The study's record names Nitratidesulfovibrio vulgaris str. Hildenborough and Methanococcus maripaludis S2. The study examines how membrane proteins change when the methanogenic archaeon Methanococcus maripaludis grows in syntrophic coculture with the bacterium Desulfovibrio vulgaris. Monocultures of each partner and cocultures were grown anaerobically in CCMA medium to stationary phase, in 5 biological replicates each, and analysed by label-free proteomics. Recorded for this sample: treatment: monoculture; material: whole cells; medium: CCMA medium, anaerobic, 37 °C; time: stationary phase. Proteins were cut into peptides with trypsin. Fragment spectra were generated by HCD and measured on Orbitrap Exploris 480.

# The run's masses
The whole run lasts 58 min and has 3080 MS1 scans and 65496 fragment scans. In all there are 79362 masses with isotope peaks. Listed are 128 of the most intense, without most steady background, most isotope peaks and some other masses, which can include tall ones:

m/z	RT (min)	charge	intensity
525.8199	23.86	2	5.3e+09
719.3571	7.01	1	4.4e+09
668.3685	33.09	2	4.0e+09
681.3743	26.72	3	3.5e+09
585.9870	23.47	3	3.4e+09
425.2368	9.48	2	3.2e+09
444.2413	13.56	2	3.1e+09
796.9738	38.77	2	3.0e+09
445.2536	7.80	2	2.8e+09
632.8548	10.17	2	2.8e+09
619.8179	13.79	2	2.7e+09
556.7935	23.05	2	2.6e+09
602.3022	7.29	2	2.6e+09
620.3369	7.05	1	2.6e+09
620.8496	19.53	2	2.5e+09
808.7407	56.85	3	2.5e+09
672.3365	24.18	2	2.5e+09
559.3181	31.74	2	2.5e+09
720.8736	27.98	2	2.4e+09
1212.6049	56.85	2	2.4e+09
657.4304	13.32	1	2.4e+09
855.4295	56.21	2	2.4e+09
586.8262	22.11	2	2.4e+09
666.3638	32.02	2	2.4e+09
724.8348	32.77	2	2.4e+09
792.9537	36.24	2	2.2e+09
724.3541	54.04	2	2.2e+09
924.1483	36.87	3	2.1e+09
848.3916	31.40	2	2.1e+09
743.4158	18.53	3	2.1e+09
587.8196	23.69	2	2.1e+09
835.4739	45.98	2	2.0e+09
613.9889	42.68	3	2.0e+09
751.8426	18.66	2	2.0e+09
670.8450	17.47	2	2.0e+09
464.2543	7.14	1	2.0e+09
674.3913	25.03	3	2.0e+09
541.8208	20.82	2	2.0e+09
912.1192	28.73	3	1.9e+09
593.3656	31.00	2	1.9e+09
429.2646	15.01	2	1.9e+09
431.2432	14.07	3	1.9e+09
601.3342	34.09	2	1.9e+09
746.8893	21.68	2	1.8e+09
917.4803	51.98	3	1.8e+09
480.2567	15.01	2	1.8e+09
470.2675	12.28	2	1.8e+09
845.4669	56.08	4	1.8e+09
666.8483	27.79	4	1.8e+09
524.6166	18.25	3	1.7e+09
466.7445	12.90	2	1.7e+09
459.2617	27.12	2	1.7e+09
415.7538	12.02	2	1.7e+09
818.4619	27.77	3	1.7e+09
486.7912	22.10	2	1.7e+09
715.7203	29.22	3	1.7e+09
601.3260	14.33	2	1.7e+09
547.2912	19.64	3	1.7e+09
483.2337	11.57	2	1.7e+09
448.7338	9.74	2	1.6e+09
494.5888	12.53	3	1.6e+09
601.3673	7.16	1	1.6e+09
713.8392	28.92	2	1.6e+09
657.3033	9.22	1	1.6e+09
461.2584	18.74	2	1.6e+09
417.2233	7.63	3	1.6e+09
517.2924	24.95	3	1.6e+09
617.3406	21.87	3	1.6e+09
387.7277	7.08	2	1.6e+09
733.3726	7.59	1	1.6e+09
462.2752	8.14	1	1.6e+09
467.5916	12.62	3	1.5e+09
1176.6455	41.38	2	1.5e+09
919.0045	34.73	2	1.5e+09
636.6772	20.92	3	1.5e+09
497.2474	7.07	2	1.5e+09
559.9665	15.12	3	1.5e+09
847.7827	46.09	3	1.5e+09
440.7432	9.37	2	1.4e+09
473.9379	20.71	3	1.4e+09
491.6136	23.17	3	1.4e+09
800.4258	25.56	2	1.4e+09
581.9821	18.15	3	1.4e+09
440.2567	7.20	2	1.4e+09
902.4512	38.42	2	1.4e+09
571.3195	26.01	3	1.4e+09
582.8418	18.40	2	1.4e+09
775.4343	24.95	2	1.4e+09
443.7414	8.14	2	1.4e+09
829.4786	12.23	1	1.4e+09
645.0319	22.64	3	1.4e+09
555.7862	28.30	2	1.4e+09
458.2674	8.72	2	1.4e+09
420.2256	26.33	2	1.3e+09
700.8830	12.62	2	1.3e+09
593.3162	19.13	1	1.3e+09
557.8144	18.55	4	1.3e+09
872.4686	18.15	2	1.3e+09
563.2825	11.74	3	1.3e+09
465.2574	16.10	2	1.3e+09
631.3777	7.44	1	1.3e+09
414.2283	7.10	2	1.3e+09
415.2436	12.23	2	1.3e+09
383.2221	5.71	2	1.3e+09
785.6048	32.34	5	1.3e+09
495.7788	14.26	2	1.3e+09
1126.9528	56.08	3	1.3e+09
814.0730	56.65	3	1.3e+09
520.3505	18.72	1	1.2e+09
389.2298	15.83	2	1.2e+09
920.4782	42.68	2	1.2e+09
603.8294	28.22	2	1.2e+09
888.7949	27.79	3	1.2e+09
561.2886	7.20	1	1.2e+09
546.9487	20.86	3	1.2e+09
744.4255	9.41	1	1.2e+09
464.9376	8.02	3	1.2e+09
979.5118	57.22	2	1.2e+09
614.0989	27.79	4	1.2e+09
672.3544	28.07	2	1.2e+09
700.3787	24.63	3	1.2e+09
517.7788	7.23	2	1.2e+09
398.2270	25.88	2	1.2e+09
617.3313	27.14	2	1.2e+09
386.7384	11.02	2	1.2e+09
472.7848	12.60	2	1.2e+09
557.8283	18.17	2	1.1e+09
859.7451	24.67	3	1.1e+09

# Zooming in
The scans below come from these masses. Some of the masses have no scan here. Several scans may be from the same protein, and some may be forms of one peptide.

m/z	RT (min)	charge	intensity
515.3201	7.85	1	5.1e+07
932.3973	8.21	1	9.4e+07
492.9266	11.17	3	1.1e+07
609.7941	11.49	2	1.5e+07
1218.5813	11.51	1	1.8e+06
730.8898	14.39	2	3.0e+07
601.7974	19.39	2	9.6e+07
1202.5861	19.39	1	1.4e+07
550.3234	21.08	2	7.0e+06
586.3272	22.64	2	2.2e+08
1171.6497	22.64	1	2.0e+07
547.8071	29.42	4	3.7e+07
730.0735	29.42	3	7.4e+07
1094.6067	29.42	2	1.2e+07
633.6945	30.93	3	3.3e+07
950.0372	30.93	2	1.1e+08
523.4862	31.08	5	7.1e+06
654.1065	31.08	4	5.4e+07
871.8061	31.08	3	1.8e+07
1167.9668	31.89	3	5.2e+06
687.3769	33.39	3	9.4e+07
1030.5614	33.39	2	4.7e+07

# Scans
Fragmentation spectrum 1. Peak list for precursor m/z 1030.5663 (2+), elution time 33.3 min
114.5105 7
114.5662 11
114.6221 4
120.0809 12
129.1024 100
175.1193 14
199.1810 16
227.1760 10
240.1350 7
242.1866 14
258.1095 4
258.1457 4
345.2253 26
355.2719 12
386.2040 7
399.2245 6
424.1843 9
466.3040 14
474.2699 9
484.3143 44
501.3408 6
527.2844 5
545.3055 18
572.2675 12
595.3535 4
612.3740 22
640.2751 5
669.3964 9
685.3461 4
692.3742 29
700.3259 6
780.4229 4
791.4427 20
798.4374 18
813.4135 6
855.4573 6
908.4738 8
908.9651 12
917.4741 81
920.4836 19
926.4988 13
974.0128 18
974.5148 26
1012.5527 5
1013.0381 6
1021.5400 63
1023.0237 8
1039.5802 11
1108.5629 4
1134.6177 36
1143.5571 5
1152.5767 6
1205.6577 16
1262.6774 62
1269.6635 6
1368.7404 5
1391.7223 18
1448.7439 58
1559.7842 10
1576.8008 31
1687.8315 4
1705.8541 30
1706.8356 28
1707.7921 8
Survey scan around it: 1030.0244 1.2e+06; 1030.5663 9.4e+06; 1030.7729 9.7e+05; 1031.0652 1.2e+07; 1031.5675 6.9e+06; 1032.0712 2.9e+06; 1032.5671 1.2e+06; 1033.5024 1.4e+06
Shortlist:
- ILKEQGEGALTEVFAEGIR (prob. 90%)
Source protein: Phosphoenolpyruvate synthase (ppsA, Q6LY97)
What each peak is:
mz,ion
120.0809,imm F
175.1193,y1
199.1810,a2
227.1760,b2
240.1350,internal-KE-H2O
242.1866,internal-LK
258.1095,internal-EQ
258.1457,internal-KE
345.2253,y3
355.2719,b3
386.2040,internal-KEQ
466.3040,b4-H2O
474.2699,y4
484.3143,b4
545.3055,y5
612.3740,b5
669.3964,b6
692.3742,y6
780.4229,b7-H2O
791.4427,y7
798.4374,b7
855.4573,b8
908.9651,y17-NH3++
917.4741,y17++
920.4836,y8
926.4988,b9
974.0128,y18++
974.5148,y18++ isotope
1021.5400,y9
1039.5802,b10
1134.6177,y10
1205.6577,y11
1262.6774,y12
1269.6635,b12
1368.7404,b13
1391.7223,y13
1448.7439,y14
1559.7842,y15-NH3
1576.8008,y15
1687.8315,y16-H2O
1705.8541,y16

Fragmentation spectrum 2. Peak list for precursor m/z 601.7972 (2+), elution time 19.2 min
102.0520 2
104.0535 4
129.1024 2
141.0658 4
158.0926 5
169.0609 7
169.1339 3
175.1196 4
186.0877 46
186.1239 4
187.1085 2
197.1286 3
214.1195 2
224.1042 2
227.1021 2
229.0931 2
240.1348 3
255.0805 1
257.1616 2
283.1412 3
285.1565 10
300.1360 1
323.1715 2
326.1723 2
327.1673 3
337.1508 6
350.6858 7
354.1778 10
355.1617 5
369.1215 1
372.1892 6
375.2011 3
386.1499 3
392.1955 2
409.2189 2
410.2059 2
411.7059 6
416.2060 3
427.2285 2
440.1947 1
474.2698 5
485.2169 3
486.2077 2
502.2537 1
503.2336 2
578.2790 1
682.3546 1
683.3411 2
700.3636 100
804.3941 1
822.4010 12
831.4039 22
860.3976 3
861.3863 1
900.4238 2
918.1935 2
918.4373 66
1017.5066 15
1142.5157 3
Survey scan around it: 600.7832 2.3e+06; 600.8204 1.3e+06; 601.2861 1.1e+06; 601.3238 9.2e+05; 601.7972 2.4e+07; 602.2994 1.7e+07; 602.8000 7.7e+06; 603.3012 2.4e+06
Shortlist:
- ANVSMPEVAER (prob. 99%)
Source protein: Phosphoenolpyruvate synthase (ppsA, Q6LY97)
What each peak is:
mz,ion
104.0535,imm M
158.0926,a2
169.0609,b2-NH3
175.1196,y1
186.0877,b2
186.1239,internal-NV-CO
187.1085,internal-VS
214.1195,internal-NV
227.1021,internal-PE
257.1616,a3
285.1565,b3
326.1723,internal-PEV
350.6858,y6++
354.1778,b4-H2O
355.1617,b4-NH3
372.1892,b4
375.2011,y3
416.2060,y7++
474.2698,y4
485.2169,b5-H2O
486.2077,b5-NH3
503.2336,b5
682.3546,y6-H2O
683.3411,y6-NH3
700.3636,y6
831.4039,y7
900.4238,y8-H2O
918.4373,y8
1017.5066,y9

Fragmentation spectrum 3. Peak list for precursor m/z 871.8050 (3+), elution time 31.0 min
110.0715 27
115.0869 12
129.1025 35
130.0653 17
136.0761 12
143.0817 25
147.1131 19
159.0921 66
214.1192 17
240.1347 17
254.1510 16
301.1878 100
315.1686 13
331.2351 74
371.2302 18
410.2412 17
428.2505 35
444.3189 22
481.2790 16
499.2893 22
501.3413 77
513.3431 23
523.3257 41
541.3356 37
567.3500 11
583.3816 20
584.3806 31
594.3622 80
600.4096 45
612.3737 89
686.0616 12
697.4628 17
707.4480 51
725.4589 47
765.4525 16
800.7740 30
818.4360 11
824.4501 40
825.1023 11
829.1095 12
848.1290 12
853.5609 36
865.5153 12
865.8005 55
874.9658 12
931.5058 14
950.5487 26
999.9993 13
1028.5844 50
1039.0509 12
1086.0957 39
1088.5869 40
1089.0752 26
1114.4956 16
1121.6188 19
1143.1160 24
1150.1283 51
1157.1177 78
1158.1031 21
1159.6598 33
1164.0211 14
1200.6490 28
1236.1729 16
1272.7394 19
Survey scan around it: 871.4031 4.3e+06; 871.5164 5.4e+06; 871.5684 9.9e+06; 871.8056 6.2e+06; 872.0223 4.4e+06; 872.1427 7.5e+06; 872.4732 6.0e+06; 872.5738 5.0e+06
Shortlist:
- AAATGADGVGLLRAE[Methyl]HMILGTGVHPGK (prob. 50%)
- AAATGADGVGLLR[Methyl]AEHMILGTGVHPGK (prob. 35%)
- anything else (prob. 15%)
Same sequence; the site is what is uncertain.
Source protein: Phosphoenolpyruvate synthase (ppsA, Q6LY97)
What each peak is, taking the likeliest candidate:
mz,ion
110.0715,imm H
115.0869,a2
129.1025,y1-H2O
143.0817,b2
147.1131,y1
214.1192,b3
301.1878,y3
315.1686,b4
481.2790,y10-NH3++
800.7740,y24+++
824.4501,y25+++
848.1290,y26+++
865.8005,precursor-H2O+++
874.9658,b18++
931.5058,b19++
950.5487,y18++
1028.5844,y20++
1039.0509,b22++
1086.0957,y21++
1088.5869,b23++
1121.6188,y22++
1150.1283,y23++
1157.1177,b24++
1200.6490,y24++
1236.1729,y25++

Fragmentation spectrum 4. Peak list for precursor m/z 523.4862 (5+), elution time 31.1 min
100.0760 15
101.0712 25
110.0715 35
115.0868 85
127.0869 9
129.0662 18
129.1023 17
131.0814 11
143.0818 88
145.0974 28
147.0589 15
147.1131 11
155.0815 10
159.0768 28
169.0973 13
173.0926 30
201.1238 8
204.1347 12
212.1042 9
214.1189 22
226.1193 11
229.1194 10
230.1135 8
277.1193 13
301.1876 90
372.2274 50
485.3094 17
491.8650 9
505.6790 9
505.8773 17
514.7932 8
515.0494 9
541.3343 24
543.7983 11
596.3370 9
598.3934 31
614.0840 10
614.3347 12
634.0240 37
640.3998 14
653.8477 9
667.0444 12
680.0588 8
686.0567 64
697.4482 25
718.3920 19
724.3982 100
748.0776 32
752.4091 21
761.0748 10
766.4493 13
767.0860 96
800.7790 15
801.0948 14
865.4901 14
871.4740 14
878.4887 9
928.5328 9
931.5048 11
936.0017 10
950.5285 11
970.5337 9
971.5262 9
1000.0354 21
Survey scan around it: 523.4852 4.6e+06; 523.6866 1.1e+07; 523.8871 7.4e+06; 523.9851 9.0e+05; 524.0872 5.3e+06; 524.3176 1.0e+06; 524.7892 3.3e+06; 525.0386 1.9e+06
Shortlist:
- AAATGADGVGLLRAE[Methyl]HMILGTGVHPGK (prob. 45%)
- AAATGADGVGLLR[Methyl]AEHMILGTGVHPGK (prob. 30%)
- AAATGAD[Methyl]GVGLLRAEHMILGTGVHPGK (prob. 5%)
- anything else (prob. 20%)
Same sequence; the site is what is uncertain.
Source protein: Phosphoenolpyruvate synthase (ppsA, Q6LY97), if the peptide is right
What each peak is, taking the likeliest candidate:
mz,ion
101.0712,internal-GA-CO
110.0715,imm H
115.0868,a2
127.0869,internal-PG-CO
129.0662,internal-GA
129.1023,y1-H2O
131.0814,internal-TG-CO
143.0818,b2
145.0974,internal-AT-CO
147.1131,y1
155.0815,internal-PG
159.0768,internal-TG
173.0926,internal-AT
204.1347,y2
212.1042,internal-ATG-H2O
214.1189,b3
230.1135,internal-ATG
301.1876,y3
634.0240,y18+++
667.0444,y19+++
686.0567,y20+++
724.3982,y21+++
748.0776,y22+++
752.4091,y8
767.0860,y23+++
865.4901,y9
931.5048,b19++
950.5285,y18++

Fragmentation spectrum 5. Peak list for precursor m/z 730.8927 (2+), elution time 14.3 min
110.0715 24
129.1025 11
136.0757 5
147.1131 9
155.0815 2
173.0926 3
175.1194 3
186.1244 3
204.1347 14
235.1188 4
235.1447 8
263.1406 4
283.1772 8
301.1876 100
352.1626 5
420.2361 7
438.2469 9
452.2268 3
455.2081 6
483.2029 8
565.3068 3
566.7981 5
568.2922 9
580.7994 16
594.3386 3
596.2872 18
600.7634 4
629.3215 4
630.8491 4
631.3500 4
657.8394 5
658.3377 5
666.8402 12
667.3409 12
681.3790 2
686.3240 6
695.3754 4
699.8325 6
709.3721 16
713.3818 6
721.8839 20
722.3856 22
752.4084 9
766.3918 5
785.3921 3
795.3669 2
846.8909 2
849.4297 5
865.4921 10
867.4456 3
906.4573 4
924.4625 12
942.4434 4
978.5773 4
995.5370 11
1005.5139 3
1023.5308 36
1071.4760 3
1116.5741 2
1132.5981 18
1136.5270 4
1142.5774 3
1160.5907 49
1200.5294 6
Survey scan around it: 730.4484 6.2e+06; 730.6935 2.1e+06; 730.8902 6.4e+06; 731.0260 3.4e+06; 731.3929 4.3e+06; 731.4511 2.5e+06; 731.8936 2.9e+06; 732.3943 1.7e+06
Shortlist:
- AE[Methyl]HMILGTGVHPGK (prob. 70%)
- anything else (prob. 30%)
Source protein: Phosphoenolpyruvate synthase (ppsA, Q6LY97), if the peptide is right
What each peak is:
mz,ion
110.0715,imm H
129.1025,y1-H2O
147.1131,y1
155.0815,internal-PG
186.1244,y2-H2O
204.1347,y2
235.1188,internal-HP
283.1772,y3-H2O
301.1876,y3
352.1626,b3
420.2361,y4-H2O
438.2469,y4
455.2081,a4
483.2029,b4
568.2922,a5
580.7994,b11++
594.3386,y6
596.2872,b5
629.3215,b12++
657.8394,b13++
658.3377,b13++ isotope
681.3790,a6
709.3721,b6
721.8839,precursor-H2O++
722.3856,precursor-H2O++ isotope
752.4084,y8
766.3918,b7
849.4297,b8-H2O
865.4921,y9
867.4456,b8
906.4573,b9-H2O
924.4625,b9
978.5773,y10
995.5370,a10
1005.5139,b10-H2O
1023.5308,b10
1132.5981,a11
1142.5774,b11-H2O
1160.5907,b11

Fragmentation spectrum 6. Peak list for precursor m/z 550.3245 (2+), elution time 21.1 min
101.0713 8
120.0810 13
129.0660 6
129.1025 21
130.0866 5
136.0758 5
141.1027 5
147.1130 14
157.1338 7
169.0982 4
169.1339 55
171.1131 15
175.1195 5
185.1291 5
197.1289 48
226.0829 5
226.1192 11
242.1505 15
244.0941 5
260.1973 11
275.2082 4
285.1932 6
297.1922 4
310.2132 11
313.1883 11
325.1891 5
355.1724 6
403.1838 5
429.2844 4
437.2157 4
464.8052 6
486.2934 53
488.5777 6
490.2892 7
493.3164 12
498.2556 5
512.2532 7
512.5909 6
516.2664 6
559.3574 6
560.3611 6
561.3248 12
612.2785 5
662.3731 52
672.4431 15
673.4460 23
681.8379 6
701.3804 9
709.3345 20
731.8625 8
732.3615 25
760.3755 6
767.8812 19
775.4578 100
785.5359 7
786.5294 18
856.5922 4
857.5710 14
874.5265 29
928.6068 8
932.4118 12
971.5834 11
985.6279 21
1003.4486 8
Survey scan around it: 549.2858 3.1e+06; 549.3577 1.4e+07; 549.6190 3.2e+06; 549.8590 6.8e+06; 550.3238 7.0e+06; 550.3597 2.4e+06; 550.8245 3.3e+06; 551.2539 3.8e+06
Shortlist:
- GAPVITATEIK (prob. 99%)
Source protein: Phosphoenolpyruvate synthase (ppsA, Q6LY97)
What each peak is:
mz,ion
101.0713,a2
129.0660,b2
129.1025,y1-H2O
130.0866,y1-NH3
147.1130,y1
226.1192,b3
260.1973,y2
297.1922,a4
310.2132,internal-PVI
325.1891,b4
403.1838,internal-TATE
486.2934,y9++
490.2892,y4
561.3248,y5
662.3731,y6
775.4578,y7
874.5265,y8
971.5834,y9

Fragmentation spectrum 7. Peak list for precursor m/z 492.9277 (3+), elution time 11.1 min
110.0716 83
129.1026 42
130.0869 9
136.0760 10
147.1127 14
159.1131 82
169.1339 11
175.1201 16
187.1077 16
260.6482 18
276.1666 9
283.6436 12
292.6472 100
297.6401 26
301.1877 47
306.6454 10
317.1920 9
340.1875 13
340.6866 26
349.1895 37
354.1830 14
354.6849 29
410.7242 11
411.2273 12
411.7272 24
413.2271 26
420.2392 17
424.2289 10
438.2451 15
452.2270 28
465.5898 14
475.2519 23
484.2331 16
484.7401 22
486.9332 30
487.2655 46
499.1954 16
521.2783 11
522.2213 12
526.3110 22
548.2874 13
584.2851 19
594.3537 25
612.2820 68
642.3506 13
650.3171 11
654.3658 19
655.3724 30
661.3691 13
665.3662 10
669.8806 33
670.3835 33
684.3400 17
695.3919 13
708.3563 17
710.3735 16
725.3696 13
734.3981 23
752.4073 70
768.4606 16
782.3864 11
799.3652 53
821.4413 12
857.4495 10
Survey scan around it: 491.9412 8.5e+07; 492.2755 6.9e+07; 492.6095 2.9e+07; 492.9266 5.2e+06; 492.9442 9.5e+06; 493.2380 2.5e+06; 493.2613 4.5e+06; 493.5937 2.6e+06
Shortlist:
- AE[Methyl]HM[Oxidation]ILGTGVHPGK (prob. 60%)
- AE[Methyl]H[Oxidation]MILGTGVHPGK (prob. 25%)
- anything else (prob. 15%)
Same sequence; the site is what is uncertain.
Source protein: Phosphoenolpyruvate synthase (ppsA, Q6LY97)
What each peak is, taking the likeliest candidate:
mz,ion
110.0716,imm H
129.1026,y1-H2O
130.0869,y1-NH3
147.1127,y1
187.1077,a2
260.6482,y5-NH3++
297.6401,b5-H2O++
301.1877,y3
306.6454,b5++
354.1830,b6-H2O++
420.2392,y4-H2O
438.2451,y4
499.1954,b4
548.2874,b5-CH4SO
584.2851,a5
612.2820,b5
661.3691,b6-CH4SO
695.3919,y7
725.3696,b6
734.3981,y8-H2O
752.4073,y8
782.3864,b7

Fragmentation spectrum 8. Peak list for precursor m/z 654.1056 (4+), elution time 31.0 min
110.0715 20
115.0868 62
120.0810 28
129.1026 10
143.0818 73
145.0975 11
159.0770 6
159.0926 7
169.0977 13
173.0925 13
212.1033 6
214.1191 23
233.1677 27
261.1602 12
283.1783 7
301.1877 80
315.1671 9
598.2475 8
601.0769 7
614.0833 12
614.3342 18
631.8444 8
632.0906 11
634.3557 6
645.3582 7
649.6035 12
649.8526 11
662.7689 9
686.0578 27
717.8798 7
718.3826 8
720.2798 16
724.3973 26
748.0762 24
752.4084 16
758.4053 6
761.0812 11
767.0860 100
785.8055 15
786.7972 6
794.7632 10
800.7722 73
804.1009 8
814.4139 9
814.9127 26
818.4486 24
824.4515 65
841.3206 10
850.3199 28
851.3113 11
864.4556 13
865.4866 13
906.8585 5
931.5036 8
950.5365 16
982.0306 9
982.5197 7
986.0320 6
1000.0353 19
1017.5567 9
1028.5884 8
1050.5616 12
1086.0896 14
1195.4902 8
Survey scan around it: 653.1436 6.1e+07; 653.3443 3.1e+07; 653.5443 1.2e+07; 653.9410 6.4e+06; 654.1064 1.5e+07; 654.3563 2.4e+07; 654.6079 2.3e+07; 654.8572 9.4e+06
Shortlist:
- AAATGADGVGLLRAE[Methyl]HMILGTGVHPGK (prob. 20%)
- AAATGADGVGLLR[Methyl]AEHMILGTGVHPGK (prob. 15%)
- anything else (prob. 65%)
Same sequence; the site is what is uncertain.
Source protein: Phosphoenolpyruvate synthase (ppsA, Q6LY97), if the peptide is right
What each peak is, taking the likeliest candidate:
mz,ion
110.0715,imm H
115.0868,a2
129.1026,y1-H2O
143.0818,b2
145.0975,internal-AT-CO
159.0770,internal-TG
173.0925,internal-AT
214.1191,b3
283.1783,y3-H2O
301.1877,y3
315.1671,b4
649.6035,precursor-H2O++++
649.8526,precursor-NH3++++
686.0578,y20+++
724.3973,y21+++
748.0762,y22+++
752.4084,y8
767.0860,y23+++
800.7722,y24+++
804.1009,b25+++
824.4515,y25+++
865.4866,y9
931.5036,b19++
950.5365,y18++
1028.5884,y20++
1086.0896,y21++

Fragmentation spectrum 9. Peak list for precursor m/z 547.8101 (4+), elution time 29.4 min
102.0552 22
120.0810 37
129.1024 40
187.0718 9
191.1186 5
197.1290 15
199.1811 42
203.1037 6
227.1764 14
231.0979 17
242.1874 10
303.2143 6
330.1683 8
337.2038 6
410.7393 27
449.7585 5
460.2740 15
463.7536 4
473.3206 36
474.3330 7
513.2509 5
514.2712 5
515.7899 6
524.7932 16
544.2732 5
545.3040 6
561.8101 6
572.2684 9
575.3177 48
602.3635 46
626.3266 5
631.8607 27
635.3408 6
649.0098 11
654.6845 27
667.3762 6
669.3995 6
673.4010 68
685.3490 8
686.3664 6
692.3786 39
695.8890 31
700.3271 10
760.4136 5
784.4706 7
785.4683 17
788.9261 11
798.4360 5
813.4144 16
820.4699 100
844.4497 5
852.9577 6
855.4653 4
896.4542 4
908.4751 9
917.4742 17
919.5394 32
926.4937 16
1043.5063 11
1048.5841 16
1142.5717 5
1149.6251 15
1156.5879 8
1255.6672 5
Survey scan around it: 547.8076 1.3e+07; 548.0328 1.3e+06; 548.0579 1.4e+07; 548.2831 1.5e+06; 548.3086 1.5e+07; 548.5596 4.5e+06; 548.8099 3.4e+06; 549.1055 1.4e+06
Compared with scan 1, this peptide measures about 128.09 Da heavier. The peaks in common include scan 1's b2, b6, b7, b8 and b9. Shifted by that mass: that scan's y1 to 303.2143 (y2 here), y3 to 473.3206 (y4 here), y4 to 602.3635 (y5 here), y5 to 673.4010 (y6 here), y6 to 820.4699 (y7 here).
Shortlist:
- ILKEQGEGALTEVFAEGIRK (prob. 99%)
Source protein: Phosphoenolpyruvate synthase (ppsA, Q6LY97)
What each peak is:
mz,ion
102.0552,imm E
120.0810,imm F
129.1024,y1-H2O
187.0718,internal-GE
199.1811,a2
203.1037,internal-TE-CO
227.1764,b2
231.0979,internal-TE
242.1874,internal-LK
303.2143,y2
330.1683,internal-TEV
337.2038,y6++
410.7393,y7++
460.2740,y8++
463.7536,b9++
473.3206,y4
515.7899,y9-H2O++
524.7932,y9++
561.8101,b11-H2O++
575.3177,y10++
602.3635,y5
626.3266,b12-H2O++
631.8607,y11++
635.3408,b12++
654.6845,y18+++
667.3762,y12++
669.3995,b6
673.4010,y6
692.3786,y19+++
695.8890,y13++
760.4136,y14++
788.9261,y15++
798.4360,b7
820.4699,y7
844.4497,y16-NH3++
852.9577,y16++
855.4653,b8
917.4742,y17++
919.5394,y8
926.4937,b9
1048.5841,y9
1149.6251,y10

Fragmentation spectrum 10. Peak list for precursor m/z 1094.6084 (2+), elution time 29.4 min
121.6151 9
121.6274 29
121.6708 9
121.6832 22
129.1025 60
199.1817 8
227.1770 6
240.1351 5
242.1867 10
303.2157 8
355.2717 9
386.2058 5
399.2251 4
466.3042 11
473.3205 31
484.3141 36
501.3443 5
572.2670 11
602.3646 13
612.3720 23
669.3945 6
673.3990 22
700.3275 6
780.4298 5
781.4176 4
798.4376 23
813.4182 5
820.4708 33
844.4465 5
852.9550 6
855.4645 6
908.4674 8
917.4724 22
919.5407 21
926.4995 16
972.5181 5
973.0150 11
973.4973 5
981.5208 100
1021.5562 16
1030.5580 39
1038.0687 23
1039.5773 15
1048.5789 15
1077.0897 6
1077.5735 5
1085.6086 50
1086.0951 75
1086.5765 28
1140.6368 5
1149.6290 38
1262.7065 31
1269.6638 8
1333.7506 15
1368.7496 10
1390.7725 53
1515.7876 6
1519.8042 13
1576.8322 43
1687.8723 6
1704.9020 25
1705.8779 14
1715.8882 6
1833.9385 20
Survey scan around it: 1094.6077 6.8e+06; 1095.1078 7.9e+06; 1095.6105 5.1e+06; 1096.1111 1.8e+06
Same neutral mass as scan 9, at another charge and at about the same time. The peaks in common include scan 9's y5, y6, y7, y8, y9, y10, y16++ and y17++.
Shortlist:
- ILKEQGEGALTEVFAEGIRK (prob. 99%)
Source protein: Phosphoenolpyruvate synthase (ppsA, Q6LY97)
What each peak is:
mz,ion
129.1025,y1-H2O
199.1817,a2
227.1770,b2
242.1867,internal-LK
303.2157,y2
355.2717,b3
386.2058,internal-KEQ
466.3042,b4-H2O
473.3205,y4
484.3141,b4
602.3646,y5
612.3720,b5
669.3945,b6
673.3990,y6
780.4298,b7-H2O
781.4176,b7-NH3
798.4376,b7
820.4708,y7
844.4465,y16-NH3++
852.9550,y16++
855.4645,b8
917.4724,y17++
919.5407,y8
926.4995,b9
972.5181,y18-H2O++
973.0150,y18-NH3++
981.5208,y18++
1021.5562,b19++
1030.5580,y9-H2O
1038.0687,y19++
1039.5773,b10
1048.5789,y9
1085.6086,precursor-H2O++
1086.0951,precursor-NH3++
1140.6368,b11
1149.6290,y10
1262.7065,y11
1269.6638,b12
1333.7506,y12
1368.7496,b13
1390.7725,y13
1515.7876,b14
1519.8042,y14
1576.8322,y15
1687.8723,y16-NH3
1704.9020,y16
1715.8882,b16
1833.9385,y17

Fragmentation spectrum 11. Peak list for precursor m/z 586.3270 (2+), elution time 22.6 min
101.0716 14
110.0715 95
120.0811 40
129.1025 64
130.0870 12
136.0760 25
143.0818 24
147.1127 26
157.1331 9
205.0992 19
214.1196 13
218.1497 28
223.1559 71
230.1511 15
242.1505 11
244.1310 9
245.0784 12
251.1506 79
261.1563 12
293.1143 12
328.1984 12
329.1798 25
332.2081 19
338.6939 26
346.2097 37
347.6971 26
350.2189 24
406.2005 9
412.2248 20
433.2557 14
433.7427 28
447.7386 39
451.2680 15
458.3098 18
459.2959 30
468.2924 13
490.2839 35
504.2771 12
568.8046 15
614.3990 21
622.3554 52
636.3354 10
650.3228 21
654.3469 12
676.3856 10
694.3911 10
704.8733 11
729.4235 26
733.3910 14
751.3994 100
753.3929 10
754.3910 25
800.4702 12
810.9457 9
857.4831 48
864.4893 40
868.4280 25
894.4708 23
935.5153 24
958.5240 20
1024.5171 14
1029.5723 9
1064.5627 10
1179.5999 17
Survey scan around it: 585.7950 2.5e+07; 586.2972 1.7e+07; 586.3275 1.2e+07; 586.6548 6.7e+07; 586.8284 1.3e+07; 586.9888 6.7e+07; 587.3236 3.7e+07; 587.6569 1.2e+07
Shortlist:
- AAATGADGVGLLR (prob. 90%)
Source protein: Phosphoenolpyruvate synthase (ppsA, Q6LY97)
What each peak is:
mz,ion
143.0818,b2
214.1196,b3
458.3098,y4
614.3990,y6
729.4235,y7
800.4702,y8
857.4831,y9
958.5240,y10
1029.5723,y11
Likely co-fragmented peptide: HLVTKDEAIEYIQAK, charge 3, m/z 586.66; its peaks: y1 147.1127, y2 218.1497, b2 251.1506, y3 346.2097, b3 350.2189, b4 451.2680, y4 459.2959, y5 622.3554, b6 694.3911, y6 751.3994, y7 864.4893, b8 894.4708, y8 935.5153, y9 1064.5627

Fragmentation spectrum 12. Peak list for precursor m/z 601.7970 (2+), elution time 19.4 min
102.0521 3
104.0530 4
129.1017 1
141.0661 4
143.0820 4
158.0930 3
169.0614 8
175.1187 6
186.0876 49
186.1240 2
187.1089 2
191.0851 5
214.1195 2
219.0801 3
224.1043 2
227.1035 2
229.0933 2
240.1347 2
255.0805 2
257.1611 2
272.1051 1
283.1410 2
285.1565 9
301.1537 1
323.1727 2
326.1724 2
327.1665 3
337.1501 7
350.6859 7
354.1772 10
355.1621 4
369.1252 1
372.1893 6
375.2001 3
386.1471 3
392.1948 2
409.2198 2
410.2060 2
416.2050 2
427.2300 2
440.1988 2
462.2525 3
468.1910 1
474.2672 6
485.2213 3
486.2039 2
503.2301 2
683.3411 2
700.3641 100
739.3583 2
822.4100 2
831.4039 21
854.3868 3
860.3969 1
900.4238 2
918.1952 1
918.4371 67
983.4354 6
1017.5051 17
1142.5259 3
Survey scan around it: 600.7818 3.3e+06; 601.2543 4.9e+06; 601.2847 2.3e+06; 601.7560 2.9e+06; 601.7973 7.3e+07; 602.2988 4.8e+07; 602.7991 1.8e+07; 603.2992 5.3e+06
The same precursor as scan 2 and at about the same time. The peaks in common include that scan's y3, y4, y6, y6++, y7, y7++, y8 and y9.
Shortlist:
- ANVSMPEVAER (prob. 99%)
Source protein: Phosphoenolpyruvate synthase (ppsA, Q6LY97)
What each peak is:
mz,ion
104.0530,imm M
158.0930,a2
169.0614,b2-NH3
175.1187,y1
186.0876,b2
186.1240,internal-NV-CO
187.1089,internal-VS
191.0851,internal-SM-CO
214.1195,internal-NV
219.0801,internal-SM
227.1035,internal-PE
257.1611,a3
283.1410,internal-NVS-H2O
285.1565,b3
301.1537,internal-NVS
326.1724,internal-PEV
350.6859,y6++
354.1772,b4-H2O
355.1621,b4-NH3
372.1893,b4
375.2001,y3
416.2050,y7++
474.2672,y4
485.2213,b5-H2O
486.2039,b5-NH3
503.2301,b5
683.3411,y6-NH3
700.3641,y6
831.4039,y7
900.4238,y8-H2O
918.4371,y8
1017.5051,y9

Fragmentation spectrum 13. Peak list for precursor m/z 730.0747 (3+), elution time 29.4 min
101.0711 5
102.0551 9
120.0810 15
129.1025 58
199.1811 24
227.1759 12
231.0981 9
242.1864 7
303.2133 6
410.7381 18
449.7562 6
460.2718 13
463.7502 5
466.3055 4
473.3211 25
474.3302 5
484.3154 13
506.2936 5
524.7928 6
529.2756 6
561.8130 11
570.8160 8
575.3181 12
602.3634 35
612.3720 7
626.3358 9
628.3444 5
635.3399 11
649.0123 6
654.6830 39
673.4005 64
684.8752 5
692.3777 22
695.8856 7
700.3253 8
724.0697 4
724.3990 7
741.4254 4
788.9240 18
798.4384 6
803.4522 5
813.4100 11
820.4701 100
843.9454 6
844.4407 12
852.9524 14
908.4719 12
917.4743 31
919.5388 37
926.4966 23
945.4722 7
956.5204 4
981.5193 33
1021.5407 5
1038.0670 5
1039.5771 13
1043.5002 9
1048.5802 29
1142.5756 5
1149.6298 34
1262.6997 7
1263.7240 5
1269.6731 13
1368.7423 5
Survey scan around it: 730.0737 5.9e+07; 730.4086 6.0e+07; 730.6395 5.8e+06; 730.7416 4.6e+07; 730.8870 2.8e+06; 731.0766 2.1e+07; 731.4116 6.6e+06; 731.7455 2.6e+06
Same neutral mass as scan 10, at another charge and at about the same time. Recurring here: scan 10's y7, y8, y9, y10, y16++, y17++, y18++ and y19++.
Shortlist:
- ILKEQGEGALTEVFAEGIRK (prob. 99%)
Source protein: Phosphoenolpyruvate synthase (ppsA, Q6LY97)
What each peak is:
mz,ion
101.0711,imm Q
102.0551,imm E
120.0810,imm F
129.1025,y1-H2O
199.1811,a2
227.1759,b2
231.0981,internal-TE
242.1864,internal-LK
303.2133,y2
410.7381,y7++
460.2718,y8++
463.7502,b9++
466.3055,b4-H2O
473.3211,y4
484.3154,b4
524.7928,y9++
561.8130,b11-H2O++
570.8160,b11++
575.3181,y10++
602.3634,y5
612.3720,b5
626.3358,b12-H2O++
635.3399,b12++
654.6830,y18+++
673.4005,y6
684.8752,b13++
692.3777,y19+++
695.8856,y13++
724.0697,precursor-H2O+++
724.3990,precursor-NH3+++
788.9240,y15++
798.4384,b7
820.4701,y7
843.9454,y16-H2O++
844.4407,y16-NH3++
852.9524,y16++
917.4743,y17++
919.5388,y8
926.4966,b9
981.5193,y18++
1038.0670,y19++
1039.5771,b10
1048.5802,y9
1149.6298,y10
1269.6731,b12
1368.7423,b13
Likely co-fragmented peptide: KSLNNVTAQLMAYDEKGDVVLVSAHSK, charge 4, m/z 730.13; its peaks: y5 529.2756, y6 628.3444, y7 741.4254, b9 956.5204

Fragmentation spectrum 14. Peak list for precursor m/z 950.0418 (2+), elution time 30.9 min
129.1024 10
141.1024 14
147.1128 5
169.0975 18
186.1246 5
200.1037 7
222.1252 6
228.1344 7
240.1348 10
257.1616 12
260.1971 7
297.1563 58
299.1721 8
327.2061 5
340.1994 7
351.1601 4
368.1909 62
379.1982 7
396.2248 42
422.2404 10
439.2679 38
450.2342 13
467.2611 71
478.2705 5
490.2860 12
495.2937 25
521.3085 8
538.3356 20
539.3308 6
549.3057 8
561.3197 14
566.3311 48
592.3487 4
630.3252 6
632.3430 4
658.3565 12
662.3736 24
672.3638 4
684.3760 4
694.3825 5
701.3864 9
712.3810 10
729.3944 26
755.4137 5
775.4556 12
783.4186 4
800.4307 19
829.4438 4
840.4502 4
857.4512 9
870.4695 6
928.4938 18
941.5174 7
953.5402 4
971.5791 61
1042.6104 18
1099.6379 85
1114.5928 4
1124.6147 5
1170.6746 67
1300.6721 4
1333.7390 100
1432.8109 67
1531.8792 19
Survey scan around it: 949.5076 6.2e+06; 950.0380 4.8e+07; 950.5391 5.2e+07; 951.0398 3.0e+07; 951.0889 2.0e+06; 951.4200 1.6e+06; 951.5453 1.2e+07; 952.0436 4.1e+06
Compared with scan 6, this peptide measures about 799.43 Da heavier. Recurring here: that scan's y1, y2, y4, y5, y6, y7 and y9. Moved by the same mass: that scan's b2 to 928.4938 (b10 here), b4 to 1124.6147 (b12 here).
Shortlist:
- APAQVVYAGAPVITATEIK (prob. 99%)
Source protein: Phosphoenolpyruvate synthase (ppsA, Q6LY97)
What each peak is:
mz,ion
129.1024,y1-H2O
141.1024,a2
147.1128,y1
169.0975,b2
200.1037,internal-AQ
222.1252,b3-H2O
228.1344,internal-QV
240.1348,b3
260.1971,y2
297.1563,internal-PAQ
299.1721,internal-AQV
327.2061,internal-QVV
340.1994,a4
368.1909,b4
396.2248,internal-PAQV
439.2679,a5
450.2342,b5-NH3
467.2611,b5
490.2860,y4
495.2937,internal-PAQVV
538.3356,a6
549.3057,b6-NH3
561.3197,y5
566.3311,b6
658.3565,internal-PAQVVY
662.3736,y6
729.3944,b7
775.4556,y7
800.4307,b8
857.4512,b9
928.4938,b10
941.5174,precursor-NH3++
971.5791,y9
1042.6104,y10
1099.6379,y11
1124.6147,b12
1170.6746,y12
1333.7390,y13
1432.8109,y14
1531.8792,y15

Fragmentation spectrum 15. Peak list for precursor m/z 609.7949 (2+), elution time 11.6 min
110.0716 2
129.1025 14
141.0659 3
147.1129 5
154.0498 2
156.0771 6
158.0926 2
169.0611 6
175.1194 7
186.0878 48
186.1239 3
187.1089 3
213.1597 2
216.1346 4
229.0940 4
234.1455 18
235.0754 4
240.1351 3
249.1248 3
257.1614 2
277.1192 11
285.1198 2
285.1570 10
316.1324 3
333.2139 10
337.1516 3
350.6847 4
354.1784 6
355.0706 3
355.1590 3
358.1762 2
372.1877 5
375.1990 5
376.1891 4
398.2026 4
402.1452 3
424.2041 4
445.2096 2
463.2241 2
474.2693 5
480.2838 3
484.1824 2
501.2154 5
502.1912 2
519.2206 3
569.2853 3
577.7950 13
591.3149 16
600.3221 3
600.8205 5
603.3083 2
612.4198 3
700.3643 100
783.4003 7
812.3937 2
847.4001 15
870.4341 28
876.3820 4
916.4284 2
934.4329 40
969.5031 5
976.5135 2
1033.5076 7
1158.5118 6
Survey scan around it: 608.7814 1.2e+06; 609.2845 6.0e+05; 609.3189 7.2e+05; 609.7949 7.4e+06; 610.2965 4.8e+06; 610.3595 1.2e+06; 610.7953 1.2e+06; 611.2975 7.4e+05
Relative to scan 2, the neutral mass is about 16.00 Da heavier. Recurring here: scan 2's b2, b3, b4, y1, y3, y4, y6 and y6++. Moved by the same mass, divided by the ion's charge: scan 2's b5 to 519.2206, y7 to 847.4001, y7++ to 424.2041, y8 to 934.4329, y9 to 1033.5076.
Shortlist:
- ANVSM[Oxidation]PEVAER (prob. 99%)
Source protein: Phosphoenolpyruvate synthase (ppsA, Q6LY97)
What each peak is:
mz,ion
158.0926,a2
169.0611,b2-NH3
175.1194,y1
186.0878,b2
187.1089,internal-VS
235.0754,internal-SM[Oxidation]
257.1614,a3
285.1570,b3
350.6847,y6++
354.1784,b4-H2O
355.1590,b4-NH3
358.1762,y3-NH3
372.1877,b4
375.1990,y3
424.2041,y7++
474.2693,y4
501.2154,b5-H2O
502.1912,b5-NH3
519.2206,b5
577.7950,precursor-CH4SO++
603.3083,y5
700.3643,y6
783.4003,y7-CH4SO
847.4001,y7
870.4341,y8-CH4SO
916.4284,y8-H2O
934.4329,y8
969.5031,y9-CH4SO
1033.5076,y9

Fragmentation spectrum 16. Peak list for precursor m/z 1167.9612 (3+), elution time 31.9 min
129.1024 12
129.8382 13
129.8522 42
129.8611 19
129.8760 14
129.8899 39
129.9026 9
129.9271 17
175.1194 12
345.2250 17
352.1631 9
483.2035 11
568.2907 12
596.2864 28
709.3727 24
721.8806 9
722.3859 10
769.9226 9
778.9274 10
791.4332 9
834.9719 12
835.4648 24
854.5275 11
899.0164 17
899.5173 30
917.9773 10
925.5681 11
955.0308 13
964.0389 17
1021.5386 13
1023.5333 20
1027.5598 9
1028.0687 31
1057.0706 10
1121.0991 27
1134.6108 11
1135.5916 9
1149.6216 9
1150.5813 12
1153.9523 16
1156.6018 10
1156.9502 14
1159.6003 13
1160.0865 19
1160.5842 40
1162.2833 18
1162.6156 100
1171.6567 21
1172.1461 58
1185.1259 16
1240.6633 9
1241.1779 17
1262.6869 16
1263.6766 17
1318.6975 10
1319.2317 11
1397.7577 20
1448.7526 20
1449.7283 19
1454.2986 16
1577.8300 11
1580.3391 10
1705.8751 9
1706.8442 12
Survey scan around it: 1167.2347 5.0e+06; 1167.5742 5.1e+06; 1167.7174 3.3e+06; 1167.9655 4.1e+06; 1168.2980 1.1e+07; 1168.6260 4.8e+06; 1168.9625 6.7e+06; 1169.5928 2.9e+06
Relative to scan 1, this peptide measures about 1441.74 Da heavier. Recurring here: scan 1's y1, y3, y7, y9, y10, y12 and y14.
Shortlist:
- AE[Methyl]HMILGTGVHPGKILKEQGEGALTEVFAEGIR (prob. 85%)
- anything else (prob. 15%)
Source protein: Phosphoenolpyruvate synthase (ppsA, Q6LY97)
What each peak is:
mz,ion
175.1194,y1
345.2250,y3
352.1631,b3
483.2035,b4
568.2907,a5
596.2864,b5
709.3727,b6
721.8806,b14++
722.3859,b14++ isotope
769.9226,b15-NH3++
791.4332,y7
834.9719,b16++
899.0164,b17++
899.5173,b17++ isotope
955.0308,b18-NH3++
1021.5386,y9
1023.5333,b10
1027.5598,b19++
1134.6108,y10
1160.5842,b11
1162.2833,precursor-NH3+++
1162.6156,y22-H2O++
1171.6567,y22++
1241.1779,b24++
1262.6869,y12
1448.7526,y14

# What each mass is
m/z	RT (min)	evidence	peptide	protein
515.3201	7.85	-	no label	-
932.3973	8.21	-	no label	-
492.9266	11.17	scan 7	AE[Methyl]HM[Oxidation]ILGTGVHPGK (site uncertain)	ppsA
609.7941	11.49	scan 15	ANVSM[Oxidation]PEVAER	ppsA
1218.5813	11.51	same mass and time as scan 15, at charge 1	ANVSM[Oxidation]PEVAER	ppsA
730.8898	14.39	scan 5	AE[Methyl]HMILGTGVHPGK (uncertain)	ppsA, if the peptide is right
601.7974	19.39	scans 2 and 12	ANVSMPEVAER	ppsA
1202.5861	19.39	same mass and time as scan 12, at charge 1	ANVSMPEVAER	ppsA
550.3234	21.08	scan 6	GAPVITATEIK	ppsA
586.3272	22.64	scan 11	AAATGADGVGLLR	ppsA
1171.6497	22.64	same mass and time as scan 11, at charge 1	AAATGADGVGLLR	ppsA
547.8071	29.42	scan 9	ILKEQGEGALTEVFAEGIRK	ppsA
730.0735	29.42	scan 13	ILKEQGEGALTEVFAEGIRK	ppsA
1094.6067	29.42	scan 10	ILKEQGEGALTEVFAEGIRK	ppsA
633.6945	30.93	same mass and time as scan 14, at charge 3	APAQVVYAGAPVITATEIK	ppsA
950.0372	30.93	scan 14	APAQVVYAGAPVITATEIK	ppsA
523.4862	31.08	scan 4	AAATGADGVGLLRAE[Methyl]HMILGTGVHPGK (only a guess)	ppsA, if the peptide is right
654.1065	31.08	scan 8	AAATGADGVGLLRAE[Methyl]HMILGTGVHPGK (only a guess)	ppsA, if the peptide is right
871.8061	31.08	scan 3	AAATGADGVGLLRAE[Methyl]HMILGTGVHPGK (site uncertain)	ppsA
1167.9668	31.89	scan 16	AE[Methyl]HMILGTGVHPGKILKEQGEGALTEVFAEGIR	ppsA
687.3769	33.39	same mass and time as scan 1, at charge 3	ILKEQGEGALTEVFAEGIR	ppsA
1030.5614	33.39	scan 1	ILKEQGEGALTEVFAEGIR	ppsA

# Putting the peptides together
- Scans 1, 2, 3, 6, 7, 9, 10, 11, 12, 13, 14, 15 and 16: 9 peptides of Phosphoenolpyruvate synthase (ppsA, Q6LY97). These scans cover residues 449-525 of its 758 residues. Scans 4, 5 and 8 may belong here too.